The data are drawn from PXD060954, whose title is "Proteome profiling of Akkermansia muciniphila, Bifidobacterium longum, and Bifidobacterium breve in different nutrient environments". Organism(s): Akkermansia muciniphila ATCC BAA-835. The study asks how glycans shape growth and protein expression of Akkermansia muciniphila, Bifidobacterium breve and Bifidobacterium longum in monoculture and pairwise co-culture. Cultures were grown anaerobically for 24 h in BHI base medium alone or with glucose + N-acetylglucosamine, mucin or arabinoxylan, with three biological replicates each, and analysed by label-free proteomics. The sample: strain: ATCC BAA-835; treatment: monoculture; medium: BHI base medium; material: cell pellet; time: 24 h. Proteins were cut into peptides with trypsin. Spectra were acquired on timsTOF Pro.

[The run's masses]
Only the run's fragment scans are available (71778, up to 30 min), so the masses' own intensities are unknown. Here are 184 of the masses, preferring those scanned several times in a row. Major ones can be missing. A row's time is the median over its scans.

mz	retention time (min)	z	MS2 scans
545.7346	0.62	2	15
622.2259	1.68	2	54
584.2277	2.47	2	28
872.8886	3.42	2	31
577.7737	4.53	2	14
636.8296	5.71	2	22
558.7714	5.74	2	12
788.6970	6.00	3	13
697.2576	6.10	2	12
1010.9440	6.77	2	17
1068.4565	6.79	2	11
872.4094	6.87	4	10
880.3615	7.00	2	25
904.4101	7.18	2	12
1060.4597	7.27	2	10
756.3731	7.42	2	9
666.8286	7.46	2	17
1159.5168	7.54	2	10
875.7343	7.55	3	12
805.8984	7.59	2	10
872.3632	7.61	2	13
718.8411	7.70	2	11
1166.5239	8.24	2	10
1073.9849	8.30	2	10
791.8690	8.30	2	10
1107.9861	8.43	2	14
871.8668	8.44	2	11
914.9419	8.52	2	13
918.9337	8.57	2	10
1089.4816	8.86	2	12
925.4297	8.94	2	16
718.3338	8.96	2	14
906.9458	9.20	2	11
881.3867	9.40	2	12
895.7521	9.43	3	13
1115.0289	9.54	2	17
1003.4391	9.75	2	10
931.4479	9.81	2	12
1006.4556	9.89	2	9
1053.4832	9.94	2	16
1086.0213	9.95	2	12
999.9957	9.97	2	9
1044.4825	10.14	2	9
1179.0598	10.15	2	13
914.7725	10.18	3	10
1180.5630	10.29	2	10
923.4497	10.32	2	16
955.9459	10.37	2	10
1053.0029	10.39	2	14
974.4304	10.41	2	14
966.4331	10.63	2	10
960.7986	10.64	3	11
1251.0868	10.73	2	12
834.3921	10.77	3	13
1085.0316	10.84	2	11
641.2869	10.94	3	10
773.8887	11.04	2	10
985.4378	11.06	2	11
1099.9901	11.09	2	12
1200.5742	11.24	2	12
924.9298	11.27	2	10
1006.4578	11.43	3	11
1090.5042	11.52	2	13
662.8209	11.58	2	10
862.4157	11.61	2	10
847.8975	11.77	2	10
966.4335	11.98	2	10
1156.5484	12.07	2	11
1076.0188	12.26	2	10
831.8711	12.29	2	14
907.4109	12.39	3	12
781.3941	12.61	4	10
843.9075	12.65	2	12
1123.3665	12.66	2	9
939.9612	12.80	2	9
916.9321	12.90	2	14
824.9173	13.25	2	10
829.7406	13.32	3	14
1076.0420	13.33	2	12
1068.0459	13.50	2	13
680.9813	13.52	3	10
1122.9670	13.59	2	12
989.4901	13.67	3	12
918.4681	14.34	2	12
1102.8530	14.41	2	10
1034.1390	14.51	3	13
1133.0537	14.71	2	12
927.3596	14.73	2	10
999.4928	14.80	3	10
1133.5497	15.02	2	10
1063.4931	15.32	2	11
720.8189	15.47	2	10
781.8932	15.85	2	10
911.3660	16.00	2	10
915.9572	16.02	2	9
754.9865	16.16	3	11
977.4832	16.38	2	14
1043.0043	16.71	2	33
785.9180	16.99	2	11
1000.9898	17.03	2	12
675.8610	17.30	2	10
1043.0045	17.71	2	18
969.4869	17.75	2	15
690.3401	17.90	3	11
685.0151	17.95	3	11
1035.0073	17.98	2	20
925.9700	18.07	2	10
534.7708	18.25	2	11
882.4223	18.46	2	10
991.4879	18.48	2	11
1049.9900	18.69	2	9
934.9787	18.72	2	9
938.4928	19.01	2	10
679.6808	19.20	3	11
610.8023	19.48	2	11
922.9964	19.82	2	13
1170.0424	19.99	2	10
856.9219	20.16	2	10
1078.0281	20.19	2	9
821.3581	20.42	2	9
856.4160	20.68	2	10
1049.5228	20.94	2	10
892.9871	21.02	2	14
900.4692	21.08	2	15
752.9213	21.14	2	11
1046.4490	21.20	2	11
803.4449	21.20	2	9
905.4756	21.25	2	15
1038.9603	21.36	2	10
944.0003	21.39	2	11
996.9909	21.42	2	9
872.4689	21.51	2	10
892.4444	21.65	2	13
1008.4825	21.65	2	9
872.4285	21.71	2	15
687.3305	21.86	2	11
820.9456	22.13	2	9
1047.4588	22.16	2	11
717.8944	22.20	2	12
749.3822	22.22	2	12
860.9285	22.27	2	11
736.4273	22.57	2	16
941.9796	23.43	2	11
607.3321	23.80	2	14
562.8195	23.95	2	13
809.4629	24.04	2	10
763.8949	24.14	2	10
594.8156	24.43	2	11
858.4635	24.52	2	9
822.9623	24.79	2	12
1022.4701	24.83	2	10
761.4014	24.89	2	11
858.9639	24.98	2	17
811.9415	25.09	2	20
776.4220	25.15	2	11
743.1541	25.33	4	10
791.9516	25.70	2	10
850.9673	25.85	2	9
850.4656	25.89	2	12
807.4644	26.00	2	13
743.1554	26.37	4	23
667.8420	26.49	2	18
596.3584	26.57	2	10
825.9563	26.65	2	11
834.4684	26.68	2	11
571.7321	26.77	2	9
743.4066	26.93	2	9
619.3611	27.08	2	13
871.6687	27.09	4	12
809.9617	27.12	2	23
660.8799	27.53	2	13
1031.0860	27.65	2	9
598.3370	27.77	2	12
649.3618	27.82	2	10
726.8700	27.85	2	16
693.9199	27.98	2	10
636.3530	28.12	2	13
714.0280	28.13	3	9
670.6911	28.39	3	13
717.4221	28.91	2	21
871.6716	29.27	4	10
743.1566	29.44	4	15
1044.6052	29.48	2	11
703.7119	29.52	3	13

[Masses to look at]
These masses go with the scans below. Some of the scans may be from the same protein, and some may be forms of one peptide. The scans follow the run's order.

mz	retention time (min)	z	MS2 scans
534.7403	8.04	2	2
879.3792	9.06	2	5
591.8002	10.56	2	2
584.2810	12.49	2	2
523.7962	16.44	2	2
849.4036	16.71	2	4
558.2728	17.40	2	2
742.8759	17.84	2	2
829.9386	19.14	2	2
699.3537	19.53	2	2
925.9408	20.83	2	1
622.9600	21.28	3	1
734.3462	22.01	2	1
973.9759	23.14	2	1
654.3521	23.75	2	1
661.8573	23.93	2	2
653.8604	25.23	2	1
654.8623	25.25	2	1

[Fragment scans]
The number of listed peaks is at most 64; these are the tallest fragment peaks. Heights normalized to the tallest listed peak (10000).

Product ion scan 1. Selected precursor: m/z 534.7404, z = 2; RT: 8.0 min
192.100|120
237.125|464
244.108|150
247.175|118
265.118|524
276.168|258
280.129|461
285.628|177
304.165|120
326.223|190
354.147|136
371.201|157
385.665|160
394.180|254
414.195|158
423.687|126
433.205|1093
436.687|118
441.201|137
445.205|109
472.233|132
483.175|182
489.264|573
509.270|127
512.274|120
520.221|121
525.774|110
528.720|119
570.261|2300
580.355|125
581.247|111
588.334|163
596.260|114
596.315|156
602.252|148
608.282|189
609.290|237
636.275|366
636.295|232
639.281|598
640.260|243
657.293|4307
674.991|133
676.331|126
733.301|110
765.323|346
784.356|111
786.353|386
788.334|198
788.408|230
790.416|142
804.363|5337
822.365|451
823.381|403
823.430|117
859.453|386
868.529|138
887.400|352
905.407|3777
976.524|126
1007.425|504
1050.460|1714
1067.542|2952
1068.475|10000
Marked peaks: a2 237.125 | b2 265.118 | y2 304.165 | b3-18 394.180 | y3 433.205 | y4 570.261 | a5 608.282 | b5 636.275 | y5-18 639.281 | y5-17 640.260 | y5 657.293 | b6 765.323 | y6-18 786.353 | y6 804.363 | y7-18 887.400 | y7 905.407 | parent 1068.475
Suggested sequence: YTFSHEER
Posterior probability: 99%
From: Phosphopantetheine adenylyltransferase (coaD, B2UMK0)

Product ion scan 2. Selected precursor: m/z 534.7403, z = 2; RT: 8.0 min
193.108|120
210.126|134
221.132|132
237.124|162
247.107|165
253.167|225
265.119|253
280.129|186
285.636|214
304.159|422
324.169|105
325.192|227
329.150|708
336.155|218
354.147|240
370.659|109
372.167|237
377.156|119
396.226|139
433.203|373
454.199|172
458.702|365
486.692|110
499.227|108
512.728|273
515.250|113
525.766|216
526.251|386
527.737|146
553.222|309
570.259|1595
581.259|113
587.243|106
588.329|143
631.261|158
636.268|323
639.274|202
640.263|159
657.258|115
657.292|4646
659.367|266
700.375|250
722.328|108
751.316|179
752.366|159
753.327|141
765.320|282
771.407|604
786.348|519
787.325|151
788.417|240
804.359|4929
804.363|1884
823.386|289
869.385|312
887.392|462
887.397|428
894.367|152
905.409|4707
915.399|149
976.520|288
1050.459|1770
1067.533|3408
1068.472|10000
The same precursor as scan 1 and at about the same time. The peaks in common include that scan's b5, b6, y2, y3, y4, y5, y6 and y7.
Marked peaks: a2 237.124 | b2-18 247.107 | b2 265.119 | y4^2 285.636 | y2 304.159 | y5^2 329.150 | int TFS 336.155 | int FSH 372.167 | y3 433.203 | b4 499.227 | y4 570.259 | b5 636.268 | y5-18 639.274 | y5-17 640.263 | y5 657.292 | b6 765.320 | y6-18 786.348 | y6-17 787.325 | y6 804.363 | y7-18 887.397 | b7 894.367 | y7 905.409 | parent 1068.472
Suggested sequence: YTFSHEER
Posterior probability: 99%
From: Phosphopantetheine adenylyltransferase (coaD, B2UMK0)

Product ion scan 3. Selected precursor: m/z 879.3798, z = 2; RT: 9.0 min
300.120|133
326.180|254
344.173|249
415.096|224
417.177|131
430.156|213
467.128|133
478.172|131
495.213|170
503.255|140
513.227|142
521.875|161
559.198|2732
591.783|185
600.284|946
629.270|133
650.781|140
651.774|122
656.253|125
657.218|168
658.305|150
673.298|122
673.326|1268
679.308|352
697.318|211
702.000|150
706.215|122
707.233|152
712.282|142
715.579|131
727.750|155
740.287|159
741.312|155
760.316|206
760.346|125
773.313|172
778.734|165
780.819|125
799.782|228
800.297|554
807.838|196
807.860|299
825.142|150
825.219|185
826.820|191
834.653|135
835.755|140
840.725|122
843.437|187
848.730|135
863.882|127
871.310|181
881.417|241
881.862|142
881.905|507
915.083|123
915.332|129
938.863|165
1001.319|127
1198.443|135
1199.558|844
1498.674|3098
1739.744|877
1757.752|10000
Marked peaks: none
Suggested sequence: not identified

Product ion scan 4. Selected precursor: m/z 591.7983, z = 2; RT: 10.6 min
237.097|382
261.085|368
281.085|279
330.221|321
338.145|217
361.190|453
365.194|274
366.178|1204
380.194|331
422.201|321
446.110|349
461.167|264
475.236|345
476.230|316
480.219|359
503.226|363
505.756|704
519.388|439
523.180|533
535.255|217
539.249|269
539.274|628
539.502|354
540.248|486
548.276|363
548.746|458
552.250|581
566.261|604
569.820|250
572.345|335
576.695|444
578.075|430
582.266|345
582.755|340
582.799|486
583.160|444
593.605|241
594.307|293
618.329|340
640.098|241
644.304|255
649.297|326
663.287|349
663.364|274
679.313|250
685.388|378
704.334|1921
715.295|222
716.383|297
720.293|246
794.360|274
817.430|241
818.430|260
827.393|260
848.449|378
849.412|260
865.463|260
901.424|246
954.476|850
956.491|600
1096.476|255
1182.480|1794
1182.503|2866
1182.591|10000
Marked peaks: b3 366.178 | y4 422.201 | y5-18 475.236 | y10^2 535.255 | parent-18^2 582.799 | y7 704.334 | y8 817.430 | b8 818.430 | y9 954.476 | parent 1182.591
Suggested sequence: LDHLNPAGSMK
Posterior probability: 90%
From: cysteine synthase (Amuc_1301, B2URP0)

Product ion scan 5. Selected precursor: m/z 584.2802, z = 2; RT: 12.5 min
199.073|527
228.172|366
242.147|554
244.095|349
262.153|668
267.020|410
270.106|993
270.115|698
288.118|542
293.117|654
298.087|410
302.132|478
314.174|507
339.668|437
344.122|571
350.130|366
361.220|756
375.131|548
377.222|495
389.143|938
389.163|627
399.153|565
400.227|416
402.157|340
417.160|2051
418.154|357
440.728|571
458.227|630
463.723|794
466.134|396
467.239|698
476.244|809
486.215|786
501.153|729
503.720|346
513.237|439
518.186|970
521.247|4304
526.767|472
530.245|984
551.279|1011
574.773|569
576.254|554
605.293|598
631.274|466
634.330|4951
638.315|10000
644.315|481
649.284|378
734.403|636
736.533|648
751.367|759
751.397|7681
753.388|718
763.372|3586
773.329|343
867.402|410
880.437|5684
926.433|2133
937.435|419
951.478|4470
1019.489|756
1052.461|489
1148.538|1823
Marked peaks: b2-18 199.073 | y2-18 228.172 | b3-18 270.106 | b3 288.118 | int TAE 302.132 | y3 377.222 | a4 389.163 | b4-18 399.153 | b4 417.160 | y8^2 440.728 | y9-18^2 467.239 | y9^2 476.244 | y10^2 526.767 | b5 530.245 | y5 551.279 | y6 638.315 | y7 751.397 | b8-18 773.329 | y8 880.437 | y9 951.478
Suggested sequence: DTAELSSSMVK
Posterior probability: 99%
From: Phosphopantetheine adenylyltransferase (coaD, B2UMK0)

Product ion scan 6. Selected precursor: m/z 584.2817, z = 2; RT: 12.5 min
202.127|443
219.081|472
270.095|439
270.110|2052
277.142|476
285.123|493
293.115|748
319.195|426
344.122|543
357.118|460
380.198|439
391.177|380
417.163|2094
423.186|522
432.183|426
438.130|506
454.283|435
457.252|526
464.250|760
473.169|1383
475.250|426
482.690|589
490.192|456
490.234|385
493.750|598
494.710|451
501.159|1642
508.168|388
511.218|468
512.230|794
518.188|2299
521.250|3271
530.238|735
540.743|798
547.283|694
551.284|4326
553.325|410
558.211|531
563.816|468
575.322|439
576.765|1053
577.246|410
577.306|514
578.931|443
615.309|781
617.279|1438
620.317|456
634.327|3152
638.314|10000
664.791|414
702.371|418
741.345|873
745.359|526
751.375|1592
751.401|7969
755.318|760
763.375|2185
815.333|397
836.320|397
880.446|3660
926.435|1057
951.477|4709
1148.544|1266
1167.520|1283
The same precursor as scan 5 and at about the same time. The peaks in common include scan 5's b4, b5, y5, y6, y7, y8 and y9.
Marked peaks: int SM 219.081 | b3-18 270.110 | b4 417.163 | y4 464.250 | b5-18 512.230 | b5 530.238 | y5 551.284 | b6 617.279 | y6-18 620.317 | y6 638.314 | y7 751.401 | y8 880.446 | y9 951.477
Suggested sequence: DTAELSSSMVK
Posterior probability: 99%
From: Phosphopantetheine adenylyltransferase (coaD, B2UMK0)

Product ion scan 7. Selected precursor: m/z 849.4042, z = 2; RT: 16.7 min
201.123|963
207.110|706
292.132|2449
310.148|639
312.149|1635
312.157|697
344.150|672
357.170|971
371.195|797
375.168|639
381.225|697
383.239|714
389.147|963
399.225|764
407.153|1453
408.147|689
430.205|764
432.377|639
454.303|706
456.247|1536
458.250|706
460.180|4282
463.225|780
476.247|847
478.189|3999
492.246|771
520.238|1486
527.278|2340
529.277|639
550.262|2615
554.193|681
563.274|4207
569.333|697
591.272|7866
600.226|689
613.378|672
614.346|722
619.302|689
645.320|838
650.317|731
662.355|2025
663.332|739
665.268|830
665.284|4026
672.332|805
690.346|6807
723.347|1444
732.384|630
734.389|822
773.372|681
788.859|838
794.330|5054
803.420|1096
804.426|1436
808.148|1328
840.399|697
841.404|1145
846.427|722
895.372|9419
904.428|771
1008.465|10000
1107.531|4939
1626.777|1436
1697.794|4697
Marked peaks: a2 207.110 | b3 292.132 | int YGAD 407.153 | b5-18 460.180 | y4 463.225 | b5 478.189 | y5 550.262 | b6 591.272 | y6 665.284 | b7-18 672.332 | b7 690.346 | y14-18^2 723.347 | y7 794.330 | b8 803.420 | parent-18^2 840.399 | y8 895.372 | y9 1008.465 | y10 1107.531 | y15 1626.777 | parent 1697.794
Suggested sequence: AYGADIVLTEDSQGMK
Posterior probability: 95%
From: cysteine synthase (Amuc_1301, B2URP0)

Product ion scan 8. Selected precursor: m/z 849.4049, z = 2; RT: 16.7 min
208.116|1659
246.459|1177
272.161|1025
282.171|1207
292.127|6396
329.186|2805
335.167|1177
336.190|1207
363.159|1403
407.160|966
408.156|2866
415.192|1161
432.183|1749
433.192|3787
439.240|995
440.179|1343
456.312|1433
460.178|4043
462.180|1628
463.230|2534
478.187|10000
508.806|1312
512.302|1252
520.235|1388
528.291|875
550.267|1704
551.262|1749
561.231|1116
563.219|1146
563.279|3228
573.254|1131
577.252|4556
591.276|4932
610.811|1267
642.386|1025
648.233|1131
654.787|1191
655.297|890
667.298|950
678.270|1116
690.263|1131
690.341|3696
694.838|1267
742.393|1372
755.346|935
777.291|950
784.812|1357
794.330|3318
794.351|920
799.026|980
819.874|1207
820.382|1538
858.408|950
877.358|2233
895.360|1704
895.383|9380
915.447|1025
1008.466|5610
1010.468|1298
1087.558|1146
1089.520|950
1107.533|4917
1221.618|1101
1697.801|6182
The same precursor as scan 7 and at about the same time. Recurring here: that scan's b6, b7, y4, y5, y7, y8, y9 and y10.
Marked peaks: b3 292.127 | b5-18 460.178 | y4 463.230 | b5 478.187 | y5 550.267 | a6 563.279 | b6 591.276 | y11^2 610.811 | b7 690.341 | y13-18^2 694.838 | y7 794.330 | y8-18 877.358 | y8 895.383 | y9 1008.466 | y10-18 1089.520 | y10 1107.533 | parent 1697.801
Suggested sequence: AYGADIVLTEDSQGMK
Posterior probability: 99%
From: cysteine synthase (Amuc_1301, B2URP0)

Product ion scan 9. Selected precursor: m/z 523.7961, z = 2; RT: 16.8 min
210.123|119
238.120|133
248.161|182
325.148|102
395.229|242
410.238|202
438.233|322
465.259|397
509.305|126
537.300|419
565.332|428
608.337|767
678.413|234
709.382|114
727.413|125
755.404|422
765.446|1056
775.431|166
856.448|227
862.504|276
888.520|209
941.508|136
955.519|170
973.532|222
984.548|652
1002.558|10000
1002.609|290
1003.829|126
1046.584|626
Marked peaks: none
Suggested sequence: unidentified

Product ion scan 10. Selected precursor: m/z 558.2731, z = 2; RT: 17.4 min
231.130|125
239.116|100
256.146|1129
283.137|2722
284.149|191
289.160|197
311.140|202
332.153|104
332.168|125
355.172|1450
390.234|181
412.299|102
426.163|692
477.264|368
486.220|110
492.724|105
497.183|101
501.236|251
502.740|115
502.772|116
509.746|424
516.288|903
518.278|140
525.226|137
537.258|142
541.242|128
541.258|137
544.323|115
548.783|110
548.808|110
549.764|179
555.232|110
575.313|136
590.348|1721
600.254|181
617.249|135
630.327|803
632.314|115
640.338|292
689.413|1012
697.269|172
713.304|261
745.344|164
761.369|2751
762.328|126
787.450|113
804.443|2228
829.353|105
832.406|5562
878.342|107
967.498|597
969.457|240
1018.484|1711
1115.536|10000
Marked peaks: none
Suggested sequence: none found

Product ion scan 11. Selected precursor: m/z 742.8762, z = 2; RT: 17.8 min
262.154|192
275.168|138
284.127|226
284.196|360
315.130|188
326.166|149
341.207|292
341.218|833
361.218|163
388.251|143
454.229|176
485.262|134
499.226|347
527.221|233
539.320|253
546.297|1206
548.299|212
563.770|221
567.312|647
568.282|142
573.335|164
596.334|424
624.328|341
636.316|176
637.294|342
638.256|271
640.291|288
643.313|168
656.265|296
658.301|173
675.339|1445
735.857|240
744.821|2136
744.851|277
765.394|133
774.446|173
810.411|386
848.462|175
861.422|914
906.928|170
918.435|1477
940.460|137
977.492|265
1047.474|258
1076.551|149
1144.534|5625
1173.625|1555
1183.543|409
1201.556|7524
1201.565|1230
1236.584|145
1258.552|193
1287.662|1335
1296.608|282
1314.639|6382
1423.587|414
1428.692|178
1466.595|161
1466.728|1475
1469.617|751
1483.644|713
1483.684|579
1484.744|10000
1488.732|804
Marked peaks: y2 262.154 | b3 284.196 | int EGQ 315.130 | b4 341.218 | y3 361.218 | a6 539.320 | y5 546.297 | y10-18^2 563.770 | b6 567.312 | a7 596.334 | b7 624.328 | int PEGWEG 656.265 | y6 675.339 | b8 810.411 | y7 861.422 | y8 918.435 | y9 1047.474 | y10 1144.534 | y11-18 1183.543 | y11 1201.556 | y12 1314.639 | parent 1484.744
Suggested sequence: GLIGPEGWEGQVSR
Posterior probability: 99%
From: Phosphopantetheine adenylyltransferase (coaD, B2UMK0)

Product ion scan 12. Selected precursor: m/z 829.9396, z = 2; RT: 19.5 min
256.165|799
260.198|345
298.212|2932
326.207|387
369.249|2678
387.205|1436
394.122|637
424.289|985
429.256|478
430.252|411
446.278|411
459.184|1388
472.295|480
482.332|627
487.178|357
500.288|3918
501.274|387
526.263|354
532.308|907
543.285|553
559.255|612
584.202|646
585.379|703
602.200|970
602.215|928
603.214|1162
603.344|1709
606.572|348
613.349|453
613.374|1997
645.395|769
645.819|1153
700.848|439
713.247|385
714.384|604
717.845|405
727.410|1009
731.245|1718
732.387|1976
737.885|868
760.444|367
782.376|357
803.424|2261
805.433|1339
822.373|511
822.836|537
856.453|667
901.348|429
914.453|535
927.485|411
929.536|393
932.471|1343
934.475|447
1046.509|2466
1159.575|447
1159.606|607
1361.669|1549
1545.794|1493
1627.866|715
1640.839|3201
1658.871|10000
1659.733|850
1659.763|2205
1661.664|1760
Marked peaks: int ALA 256.165 | y2 260.198 | b3 298.212 | b4 369.249 | int ALAM 387.205 | a5 472.295 | b5 500.288 | y5 532.308 | a6 585.379 | y6 603.344 | b6 613.374 | y12^2 645.819 | y7-18 714.384 | b7 727.410 | y7 732.387 | y14^2 737.885 | y8 803.424 | b8 856.453 | y9-18 914.453 | b9 927.485 | y9 932.471 | y10 1046.509 | y11 1159.606 | y13 1361.669 | y15 1545.794 | parent 1658.871
Suggested sequence: IALAMINEAEASGQLK
Posterior probability: 99%
From: cysteine synthase (Amuc_1301, B2URP0)

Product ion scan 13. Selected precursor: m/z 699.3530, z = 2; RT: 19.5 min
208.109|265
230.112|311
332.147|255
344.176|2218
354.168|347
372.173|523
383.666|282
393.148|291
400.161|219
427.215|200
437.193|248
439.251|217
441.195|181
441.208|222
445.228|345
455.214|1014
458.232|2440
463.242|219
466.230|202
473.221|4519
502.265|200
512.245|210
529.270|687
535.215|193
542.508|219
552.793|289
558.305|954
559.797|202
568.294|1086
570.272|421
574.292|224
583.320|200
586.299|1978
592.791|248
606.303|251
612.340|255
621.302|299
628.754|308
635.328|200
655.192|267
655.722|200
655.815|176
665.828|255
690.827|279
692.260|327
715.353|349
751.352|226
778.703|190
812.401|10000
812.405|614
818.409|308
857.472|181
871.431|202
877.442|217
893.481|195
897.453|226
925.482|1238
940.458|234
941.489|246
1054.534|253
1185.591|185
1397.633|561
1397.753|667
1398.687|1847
Marked peaks: b3 344.176 | int LEE 372.173 | y4-17 441.208 | a4 445.228 | b4-18 455.214 | y4 458.232 | y8^2 463.242 | b4 473.221 | y5-17 512.245 | y5 529.270 | a5 558.305 | b5-18 568.294 | b5 586.299 | parent-17^2 690.827 | y6 715.353 | y7 812.405 | y8 925.482 | b8 940.458 | y9 1054.534
Suggested sequence: TLEELPWAPADR
Posterior probability: 99%
From: 8-oxo-dGTP diphosphatase (Amuc_0100, B2ULQ1)

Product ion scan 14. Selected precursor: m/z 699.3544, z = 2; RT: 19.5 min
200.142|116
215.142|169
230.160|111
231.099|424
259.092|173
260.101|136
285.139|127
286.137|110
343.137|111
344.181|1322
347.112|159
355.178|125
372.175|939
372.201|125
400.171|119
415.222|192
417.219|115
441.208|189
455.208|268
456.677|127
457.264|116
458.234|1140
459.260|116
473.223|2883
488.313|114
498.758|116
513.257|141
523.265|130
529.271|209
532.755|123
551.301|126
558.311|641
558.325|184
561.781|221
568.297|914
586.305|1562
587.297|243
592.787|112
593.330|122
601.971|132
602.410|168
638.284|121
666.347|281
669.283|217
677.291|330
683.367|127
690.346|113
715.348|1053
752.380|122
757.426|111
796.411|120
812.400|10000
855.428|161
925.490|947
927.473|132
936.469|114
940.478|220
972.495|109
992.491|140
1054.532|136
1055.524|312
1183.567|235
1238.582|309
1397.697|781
The same precursor as scan 13 and at about the same time. Recurring here: scan 13's b5, b8, y4, y5, y6, y7, y8 and y9.
Marked peaks: b2 215.142 | int EE-28 231.099 | int EE 259.092 | b3 344.181 | int PWA 355.178 | int LEE 372.175 | y4-17 441.208 | b4-18 455.208 | y4 458.234 | b4 473.223 | int PWAPA 523.265 | y5 529.271 | a5 558.311 | b5-18 568.297 | b5 586.305 | b6 683.367 | parent-18^2 690.346 | y6 715.348 | y7 812.400 | y8 925.490 | b8 940.478 | y9 1054.532 | y10 1183.567 | parent 1397.697
Suggested sequence: TLEELPWAPADR
Posterior probability: 99%
From: 8-oxo-dGTP diphosphatase (Amuc_0100, B2ULQ1)

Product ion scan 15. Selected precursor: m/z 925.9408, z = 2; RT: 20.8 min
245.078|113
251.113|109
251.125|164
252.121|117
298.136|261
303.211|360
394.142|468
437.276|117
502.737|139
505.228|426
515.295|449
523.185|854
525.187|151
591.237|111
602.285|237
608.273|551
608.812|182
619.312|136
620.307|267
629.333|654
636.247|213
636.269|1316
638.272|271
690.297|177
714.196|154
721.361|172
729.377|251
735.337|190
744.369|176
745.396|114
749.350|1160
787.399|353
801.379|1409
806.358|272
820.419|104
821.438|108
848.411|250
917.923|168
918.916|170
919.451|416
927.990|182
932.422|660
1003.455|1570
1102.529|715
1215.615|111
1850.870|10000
Marked peaks: int DE 245.078 | a2 251.125 | y2 303.211 | b3 394.142 | int FDEL 505.228 | y4 515.295 | b4 523.185 | a5 608.273 | y5 629.333 | b5 636.269 | a6 721.361 | y13^2 729.377 | y6 744.369 | b6 749.350 | y7 801.379 | a7 820.419 | b7 848.411 | b8 919.451 | y8 932.422 | y9 1003.455 | y10 1102.529 | y11 1215.615 | parent 1850.870
Suggested sequence: MFDELIVAMGDNPDKR
Posterior probability: 99%
From: Phosphopantetheine adenylyltransferase (coaD, B2UMK0)

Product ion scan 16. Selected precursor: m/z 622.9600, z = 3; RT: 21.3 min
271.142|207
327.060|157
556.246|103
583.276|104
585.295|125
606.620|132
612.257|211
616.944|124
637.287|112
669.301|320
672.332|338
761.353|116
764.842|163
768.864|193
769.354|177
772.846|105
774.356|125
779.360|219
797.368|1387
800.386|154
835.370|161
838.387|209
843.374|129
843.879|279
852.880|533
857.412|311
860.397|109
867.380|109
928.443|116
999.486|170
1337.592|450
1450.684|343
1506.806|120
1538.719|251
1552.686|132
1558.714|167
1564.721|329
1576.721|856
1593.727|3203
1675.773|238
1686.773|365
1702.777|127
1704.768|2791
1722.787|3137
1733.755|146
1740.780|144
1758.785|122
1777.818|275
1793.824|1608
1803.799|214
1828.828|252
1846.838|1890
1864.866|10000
Marked peaks: none
Suggested sequence: no reliable match

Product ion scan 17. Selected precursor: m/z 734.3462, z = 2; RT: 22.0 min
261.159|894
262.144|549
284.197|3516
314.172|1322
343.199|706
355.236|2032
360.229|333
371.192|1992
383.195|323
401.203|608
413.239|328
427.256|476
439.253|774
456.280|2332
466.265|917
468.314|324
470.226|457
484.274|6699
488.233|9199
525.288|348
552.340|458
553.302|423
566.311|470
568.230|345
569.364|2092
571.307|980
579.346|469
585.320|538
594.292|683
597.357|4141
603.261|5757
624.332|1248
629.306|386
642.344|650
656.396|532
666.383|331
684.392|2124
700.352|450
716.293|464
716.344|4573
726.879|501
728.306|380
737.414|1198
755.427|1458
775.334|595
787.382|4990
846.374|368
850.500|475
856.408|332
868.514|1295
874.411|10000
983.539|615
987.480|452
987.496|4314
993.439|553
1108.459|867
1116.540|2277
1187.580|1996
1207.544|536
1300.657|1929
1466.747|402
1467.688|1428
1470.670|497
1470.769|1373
Marked peaks: b2 261.159 | b3 360.229 | y7 775.334 | y8 846.374 | y9 993.439 | y10 1108.459 | y11 1207.544 | parent 1467.688
Suggested sequence: FLVDFANEHGATF
Posterior probability: 65%
Alternatives: something unlisted 35%
From: Phosphopantetheine adenylyltransferase (coaD, B2UMK0), if the peptide is right

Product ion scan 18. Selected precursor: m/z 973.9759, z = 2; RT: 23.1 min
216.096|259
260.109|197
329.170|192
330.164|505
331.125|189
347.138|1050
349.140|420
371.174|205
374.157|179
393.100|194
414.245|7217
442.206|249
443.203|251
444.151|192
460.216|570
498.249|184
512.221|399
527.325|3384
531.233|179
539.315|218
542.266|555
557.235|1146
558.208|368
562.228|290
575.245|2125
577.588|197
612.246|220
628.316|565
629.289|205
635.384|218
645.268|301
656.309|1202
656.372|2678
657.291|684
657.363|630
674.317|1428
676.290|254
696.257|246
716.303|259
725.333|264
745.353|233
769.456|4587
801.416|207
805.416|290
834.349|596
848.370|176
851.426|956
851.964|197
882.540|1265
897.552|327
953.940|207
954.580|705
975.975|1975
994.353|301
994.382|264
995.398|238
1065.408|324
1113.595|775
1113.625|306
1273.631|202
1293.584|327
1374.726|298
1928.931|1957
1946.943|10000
Marked peaks: int NT 216.096 | int TLD 330.164 | b3 347.138 | y4 414.245 | b4-18 442.206 | b4-17 443.203 | b4 460.216 | y5 527.325 | b5-18 557.235 | b5 575.245 | y11-18^2 628.316 | b6-18 656.309 | y6 656.372 | b6-17 657.291 | b6 674.317 | y7 769.456 | b7 834.349 | y15^2 851.426 | y8 882.540 | b8 994.382 | b9 1065.408 | y10 1113.595 | y11 1273.631 | parent 1946.943
Suggested sequence: MNTLDVC(cam)C(cam)ALIELPAAR
Posterior probability: 99%
From: 8-oxo-dGTP diphosphatase (Amuc_0100, B2ULQ1)

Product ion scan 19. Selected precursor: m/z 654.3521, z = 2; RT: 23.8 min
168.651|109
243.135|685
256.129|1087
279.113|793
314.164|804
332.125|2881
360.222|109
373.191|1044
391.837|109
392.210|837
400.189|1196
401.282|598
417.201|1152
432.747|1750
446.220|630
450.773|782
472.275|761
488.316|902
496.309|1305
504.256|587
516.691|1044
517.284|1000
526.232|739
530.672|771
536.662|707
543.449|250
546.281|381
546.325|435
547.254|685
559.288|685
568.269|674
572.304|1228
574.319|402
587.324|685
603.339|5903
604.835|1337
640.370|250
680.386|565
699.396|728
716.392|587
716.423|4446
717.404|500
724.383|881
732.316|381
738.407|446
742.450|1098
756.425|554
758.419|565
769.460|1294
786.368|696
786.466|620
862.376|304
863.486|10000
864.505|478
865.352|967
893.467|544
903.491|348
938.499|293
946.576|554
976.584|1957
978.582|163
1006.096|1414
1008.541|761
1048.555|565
Marked peaks: b3 332.125 | y3 401.282 | y4 488.316 | y5 603.339 | y6-17 699.396 | y6 716.423 | y7 863.486 | y8 976.584
Suggested sequence: MAELFLN(deam)SLLR
Posterior probability: 98%
From: 6,7-dimethyl-8-ribityllumazine synthase (ribH, B2UNE9)

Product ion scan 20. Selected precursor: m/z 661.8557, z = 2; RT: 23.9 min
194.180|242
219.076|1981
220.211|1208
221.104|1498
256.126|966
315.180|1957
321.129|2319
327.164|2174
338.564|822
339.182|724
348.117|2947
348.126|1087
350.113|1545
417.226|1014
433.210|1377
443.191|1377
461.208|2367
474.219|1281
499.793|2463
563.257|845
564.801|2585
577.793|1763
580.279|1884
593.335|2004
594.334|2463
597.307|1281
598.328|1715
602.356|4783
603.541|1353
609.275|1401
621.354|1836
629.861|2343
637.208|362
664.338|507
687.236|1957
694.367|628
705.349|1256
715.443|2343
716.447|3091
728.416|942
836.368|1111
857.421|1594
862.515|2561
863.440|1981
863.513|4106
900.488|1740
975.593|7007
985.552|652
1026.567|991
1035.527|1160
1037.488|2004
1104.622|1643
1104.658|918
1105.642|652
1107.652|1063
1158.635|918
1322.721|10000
Marked peaks: b2 219.076 | b3 348.126 | a4 433.210 | b4-18 443.191 | b4 461.208 | y5 602.356 | parent-64^2 629.861 | y6 715.443 | y7 862.515 | y8 975.593 | b9 1035.527 | y9 1104.658 | y10-17 1158.635 | parent 1322.721
Suggested sequence: M(ox)AELFLNSLLR
Posterior probability: 99%
From: 6,7-dimethyl-8-ribityllumazine synthase (ribH, B2UNE9)

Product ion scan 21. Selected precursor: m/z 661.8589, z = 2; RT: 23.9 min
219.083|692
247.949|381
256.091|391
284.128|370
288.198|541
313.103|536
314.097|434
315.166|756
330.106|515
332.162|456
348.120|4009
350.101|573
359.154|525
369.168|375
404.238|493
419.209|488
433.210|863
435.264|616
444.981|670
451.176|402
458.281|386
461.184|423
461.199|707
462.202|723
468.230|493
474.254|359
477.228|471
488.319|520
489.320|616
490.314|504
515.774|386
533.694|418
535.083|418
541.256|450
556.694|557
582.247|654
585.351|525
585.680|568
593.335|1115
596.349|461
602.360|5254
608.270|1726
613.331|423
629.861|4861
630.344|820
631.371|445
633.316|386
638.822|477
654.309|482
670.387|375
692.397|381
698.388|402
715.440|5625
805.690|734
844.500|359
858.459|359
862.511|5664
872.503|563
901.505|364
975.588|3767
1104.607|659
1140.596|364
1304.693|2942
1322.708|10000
The same precursor as scan 20 and at about the same time. Recurring here: that scan's b2, b3, b4, y5, y6, y7 and y8.
Marked peaks: b2 219.083 | y2 288.198 | int LNS 315.166 | b3-18 330.106 | b3 348.120 | a4 433.210 | b4 461.199 | y4 488.319 | y5 602.360 | b5 608.270 | parent-64^2 629.861 | y6 715.440 | y7-18 844.500 | y7 862.511 | y8 975.588 | parent 1322.708
Suggested sequence: M(ox)AELFLNSLLR
Posterior probability: 99%
From: 6,7-dimethyl-8-ribityllumazine synthase (ribH, B2UNE9)

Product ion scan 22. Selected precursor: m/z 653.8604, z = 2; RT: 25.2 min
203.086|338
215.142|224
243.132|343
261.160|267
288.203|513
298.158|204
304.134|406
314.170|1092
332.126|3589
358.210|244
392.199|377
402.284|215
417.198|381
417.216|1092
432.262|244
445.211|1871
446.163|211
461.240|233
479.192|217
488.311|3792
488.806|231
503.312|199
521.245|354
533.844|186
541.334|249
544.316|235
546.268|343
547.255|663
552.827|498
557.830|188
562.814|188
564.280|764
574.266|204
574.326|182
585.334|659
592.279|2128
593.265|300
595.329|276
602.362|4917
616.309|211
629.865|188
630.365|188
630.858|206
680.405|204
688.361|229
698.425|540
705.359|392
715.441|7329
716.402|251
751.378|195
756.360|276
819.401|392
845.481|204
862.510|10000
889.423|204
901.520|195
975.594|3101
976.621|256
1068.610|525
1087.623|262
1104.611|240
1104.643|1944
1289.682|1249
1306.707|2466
Against scan 19, this peptide measures about 0.98 Da lighter. The peaks in common include that scan's b3 and y4. Moved by the same mass: that scan's y5 to 602.362, y6 to 715.441, y7 to 862.510, y8 to 975.594.
Marked peaks: b2 203.086 | int EL 243.132 | int LF 261.160 | y2 288.203 | a3 304.134 | int AEL 314.170 | b3 332.126 | a4 417.216 | b4 445.211 | int AELF 461.240 | y4 488.311 | y9-17^2 544.316 | y9^2 552.827 | a5 564.280 | b5-18 574.266 | y5-17 585.334 | b5 592.279 | y5 602.362 | y6-17 698.425 | b6 705.359 | y6 715.441 | b7 819.401 | y7-17 845.481 | y7 862.510 | b8-17 889.423 | y8 975.594 | y9-17 1087.623 | y9 1104.643 | parent 1306.707
Suggested sequence: MAELFLNSLLR
Posterior probability: 99%
From: 6,7-dimethyl-8-ribityllumazine synthase (ribH, B2UNE9)

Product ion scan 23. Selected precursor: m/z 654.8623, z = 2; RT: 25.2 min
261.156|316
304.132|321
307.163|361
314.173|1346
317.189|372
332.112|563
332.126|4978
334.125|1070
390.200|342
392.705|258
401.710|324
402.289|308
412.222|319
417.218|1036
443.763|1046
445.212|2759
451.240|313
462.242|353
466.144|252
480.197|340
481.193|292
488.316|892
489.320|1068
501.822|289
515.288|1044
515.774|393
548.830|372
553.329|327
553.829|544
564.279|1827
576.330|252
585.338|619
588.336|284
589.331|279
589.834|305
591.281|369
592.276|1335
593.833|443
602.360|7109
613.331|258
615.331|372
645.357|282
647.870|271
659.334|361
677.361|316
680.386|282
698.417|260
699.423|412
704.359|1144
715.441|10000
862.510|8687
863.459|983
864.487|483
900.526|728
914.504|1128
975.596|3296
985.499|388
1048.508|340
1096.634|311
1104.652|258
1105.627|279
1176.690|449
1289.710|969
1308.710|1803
Marked peaks: int LF 261.156 | a3 304.132 | b3 332.126 | int ELF 390.200 | a4 417.218 | b4 445.212 | y4 488.316 | a5 564.279 | y5-17 585.338 | y10^2 588.336 | b5 592.276 | y5 602.360 | y6-17 698.417 | y6-17 M+1 699.423 | y6 715.441 | y7 862.510 | y8 975.596
Suggested sequence: MAELFLNSLLR with an M+2 precursor
Posterior probability: 99%
From: 6,7-dimethyl-8-ribityllumazine synthase (ribH, B2UNE9)

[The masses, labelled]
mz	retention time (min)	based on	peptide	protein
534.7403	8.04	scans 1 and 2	YTFSHEER	coaD
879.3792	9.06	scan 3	no label	-
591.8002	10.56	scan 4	LDHLNPAGSMK	cysteine synthase (B2URP0)
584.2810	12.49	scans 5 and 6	DTAELSSSMVK	coaD
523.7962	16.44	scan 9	no label	-
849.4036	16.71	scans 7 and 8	AYGADIVLTEDSQGMK	cysteine synthase (B2URP0)
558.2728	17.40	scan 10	no label	-
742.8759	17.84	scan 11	GLIGPEGWEGQVSR	coaD
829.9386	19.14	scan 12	IALAMINEAEASGQLK	cysteine synthase (B2URP0)
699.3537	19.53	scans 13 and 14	TLEELPWAPADR	8-oxo-dGTP diphosphatase (B2ULQ1)
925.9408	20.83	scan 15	MFDELIVAMGDNPDKR	coaD
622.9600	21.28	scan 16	no label	-
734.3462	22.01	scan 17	FLVDFANEHGATF (uncertain)	coaD, if the peptide is right
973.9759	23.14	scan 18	MNTLDVC(cam)C(cam)ALIELPAAR	8-oxo-dGTP diphosphatase (B2ULQ1)
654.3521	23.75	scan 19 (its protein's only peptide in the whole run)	MAELFLN(deam)SLLR	ribH (rests on one peptide)
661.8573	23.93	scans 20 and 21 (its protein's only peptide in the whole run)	M(ox)AELFLNSLLR	ribH (rests on one peptide)
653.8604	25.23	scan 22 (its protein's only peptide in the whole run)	MAELFLNSLLR	ribH (rests on one peptide)
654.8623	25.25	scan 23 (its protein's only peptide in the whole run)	MAELFLNSLLR with an M+2 precursor	ribH (rests on one peptide)

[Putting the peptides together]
- Scans 1, 2, 5, 6, 11 and 15: 4 peptides of Phosphopantetheine adenylyltransferase (coaD, B2UMK0). These scans cover residues 28-51 and 124-148 of its 169 residues. Scan 17 may belong here too.
- Scans 4, 7, 8 and 12: 3 peptides of cysteine synthase (Amuc_1301, B2URP0). These scans cover residues 36-46, 49-64 and 110-125 of its 309 residues.
- Scans 13, 14 and 18: 2 peptides of 8-oxo-dGTP diphosphatase (Amuc_0100, B2ULQ1). These scans cover residues 1-17 and 113-124 of its 135 residues.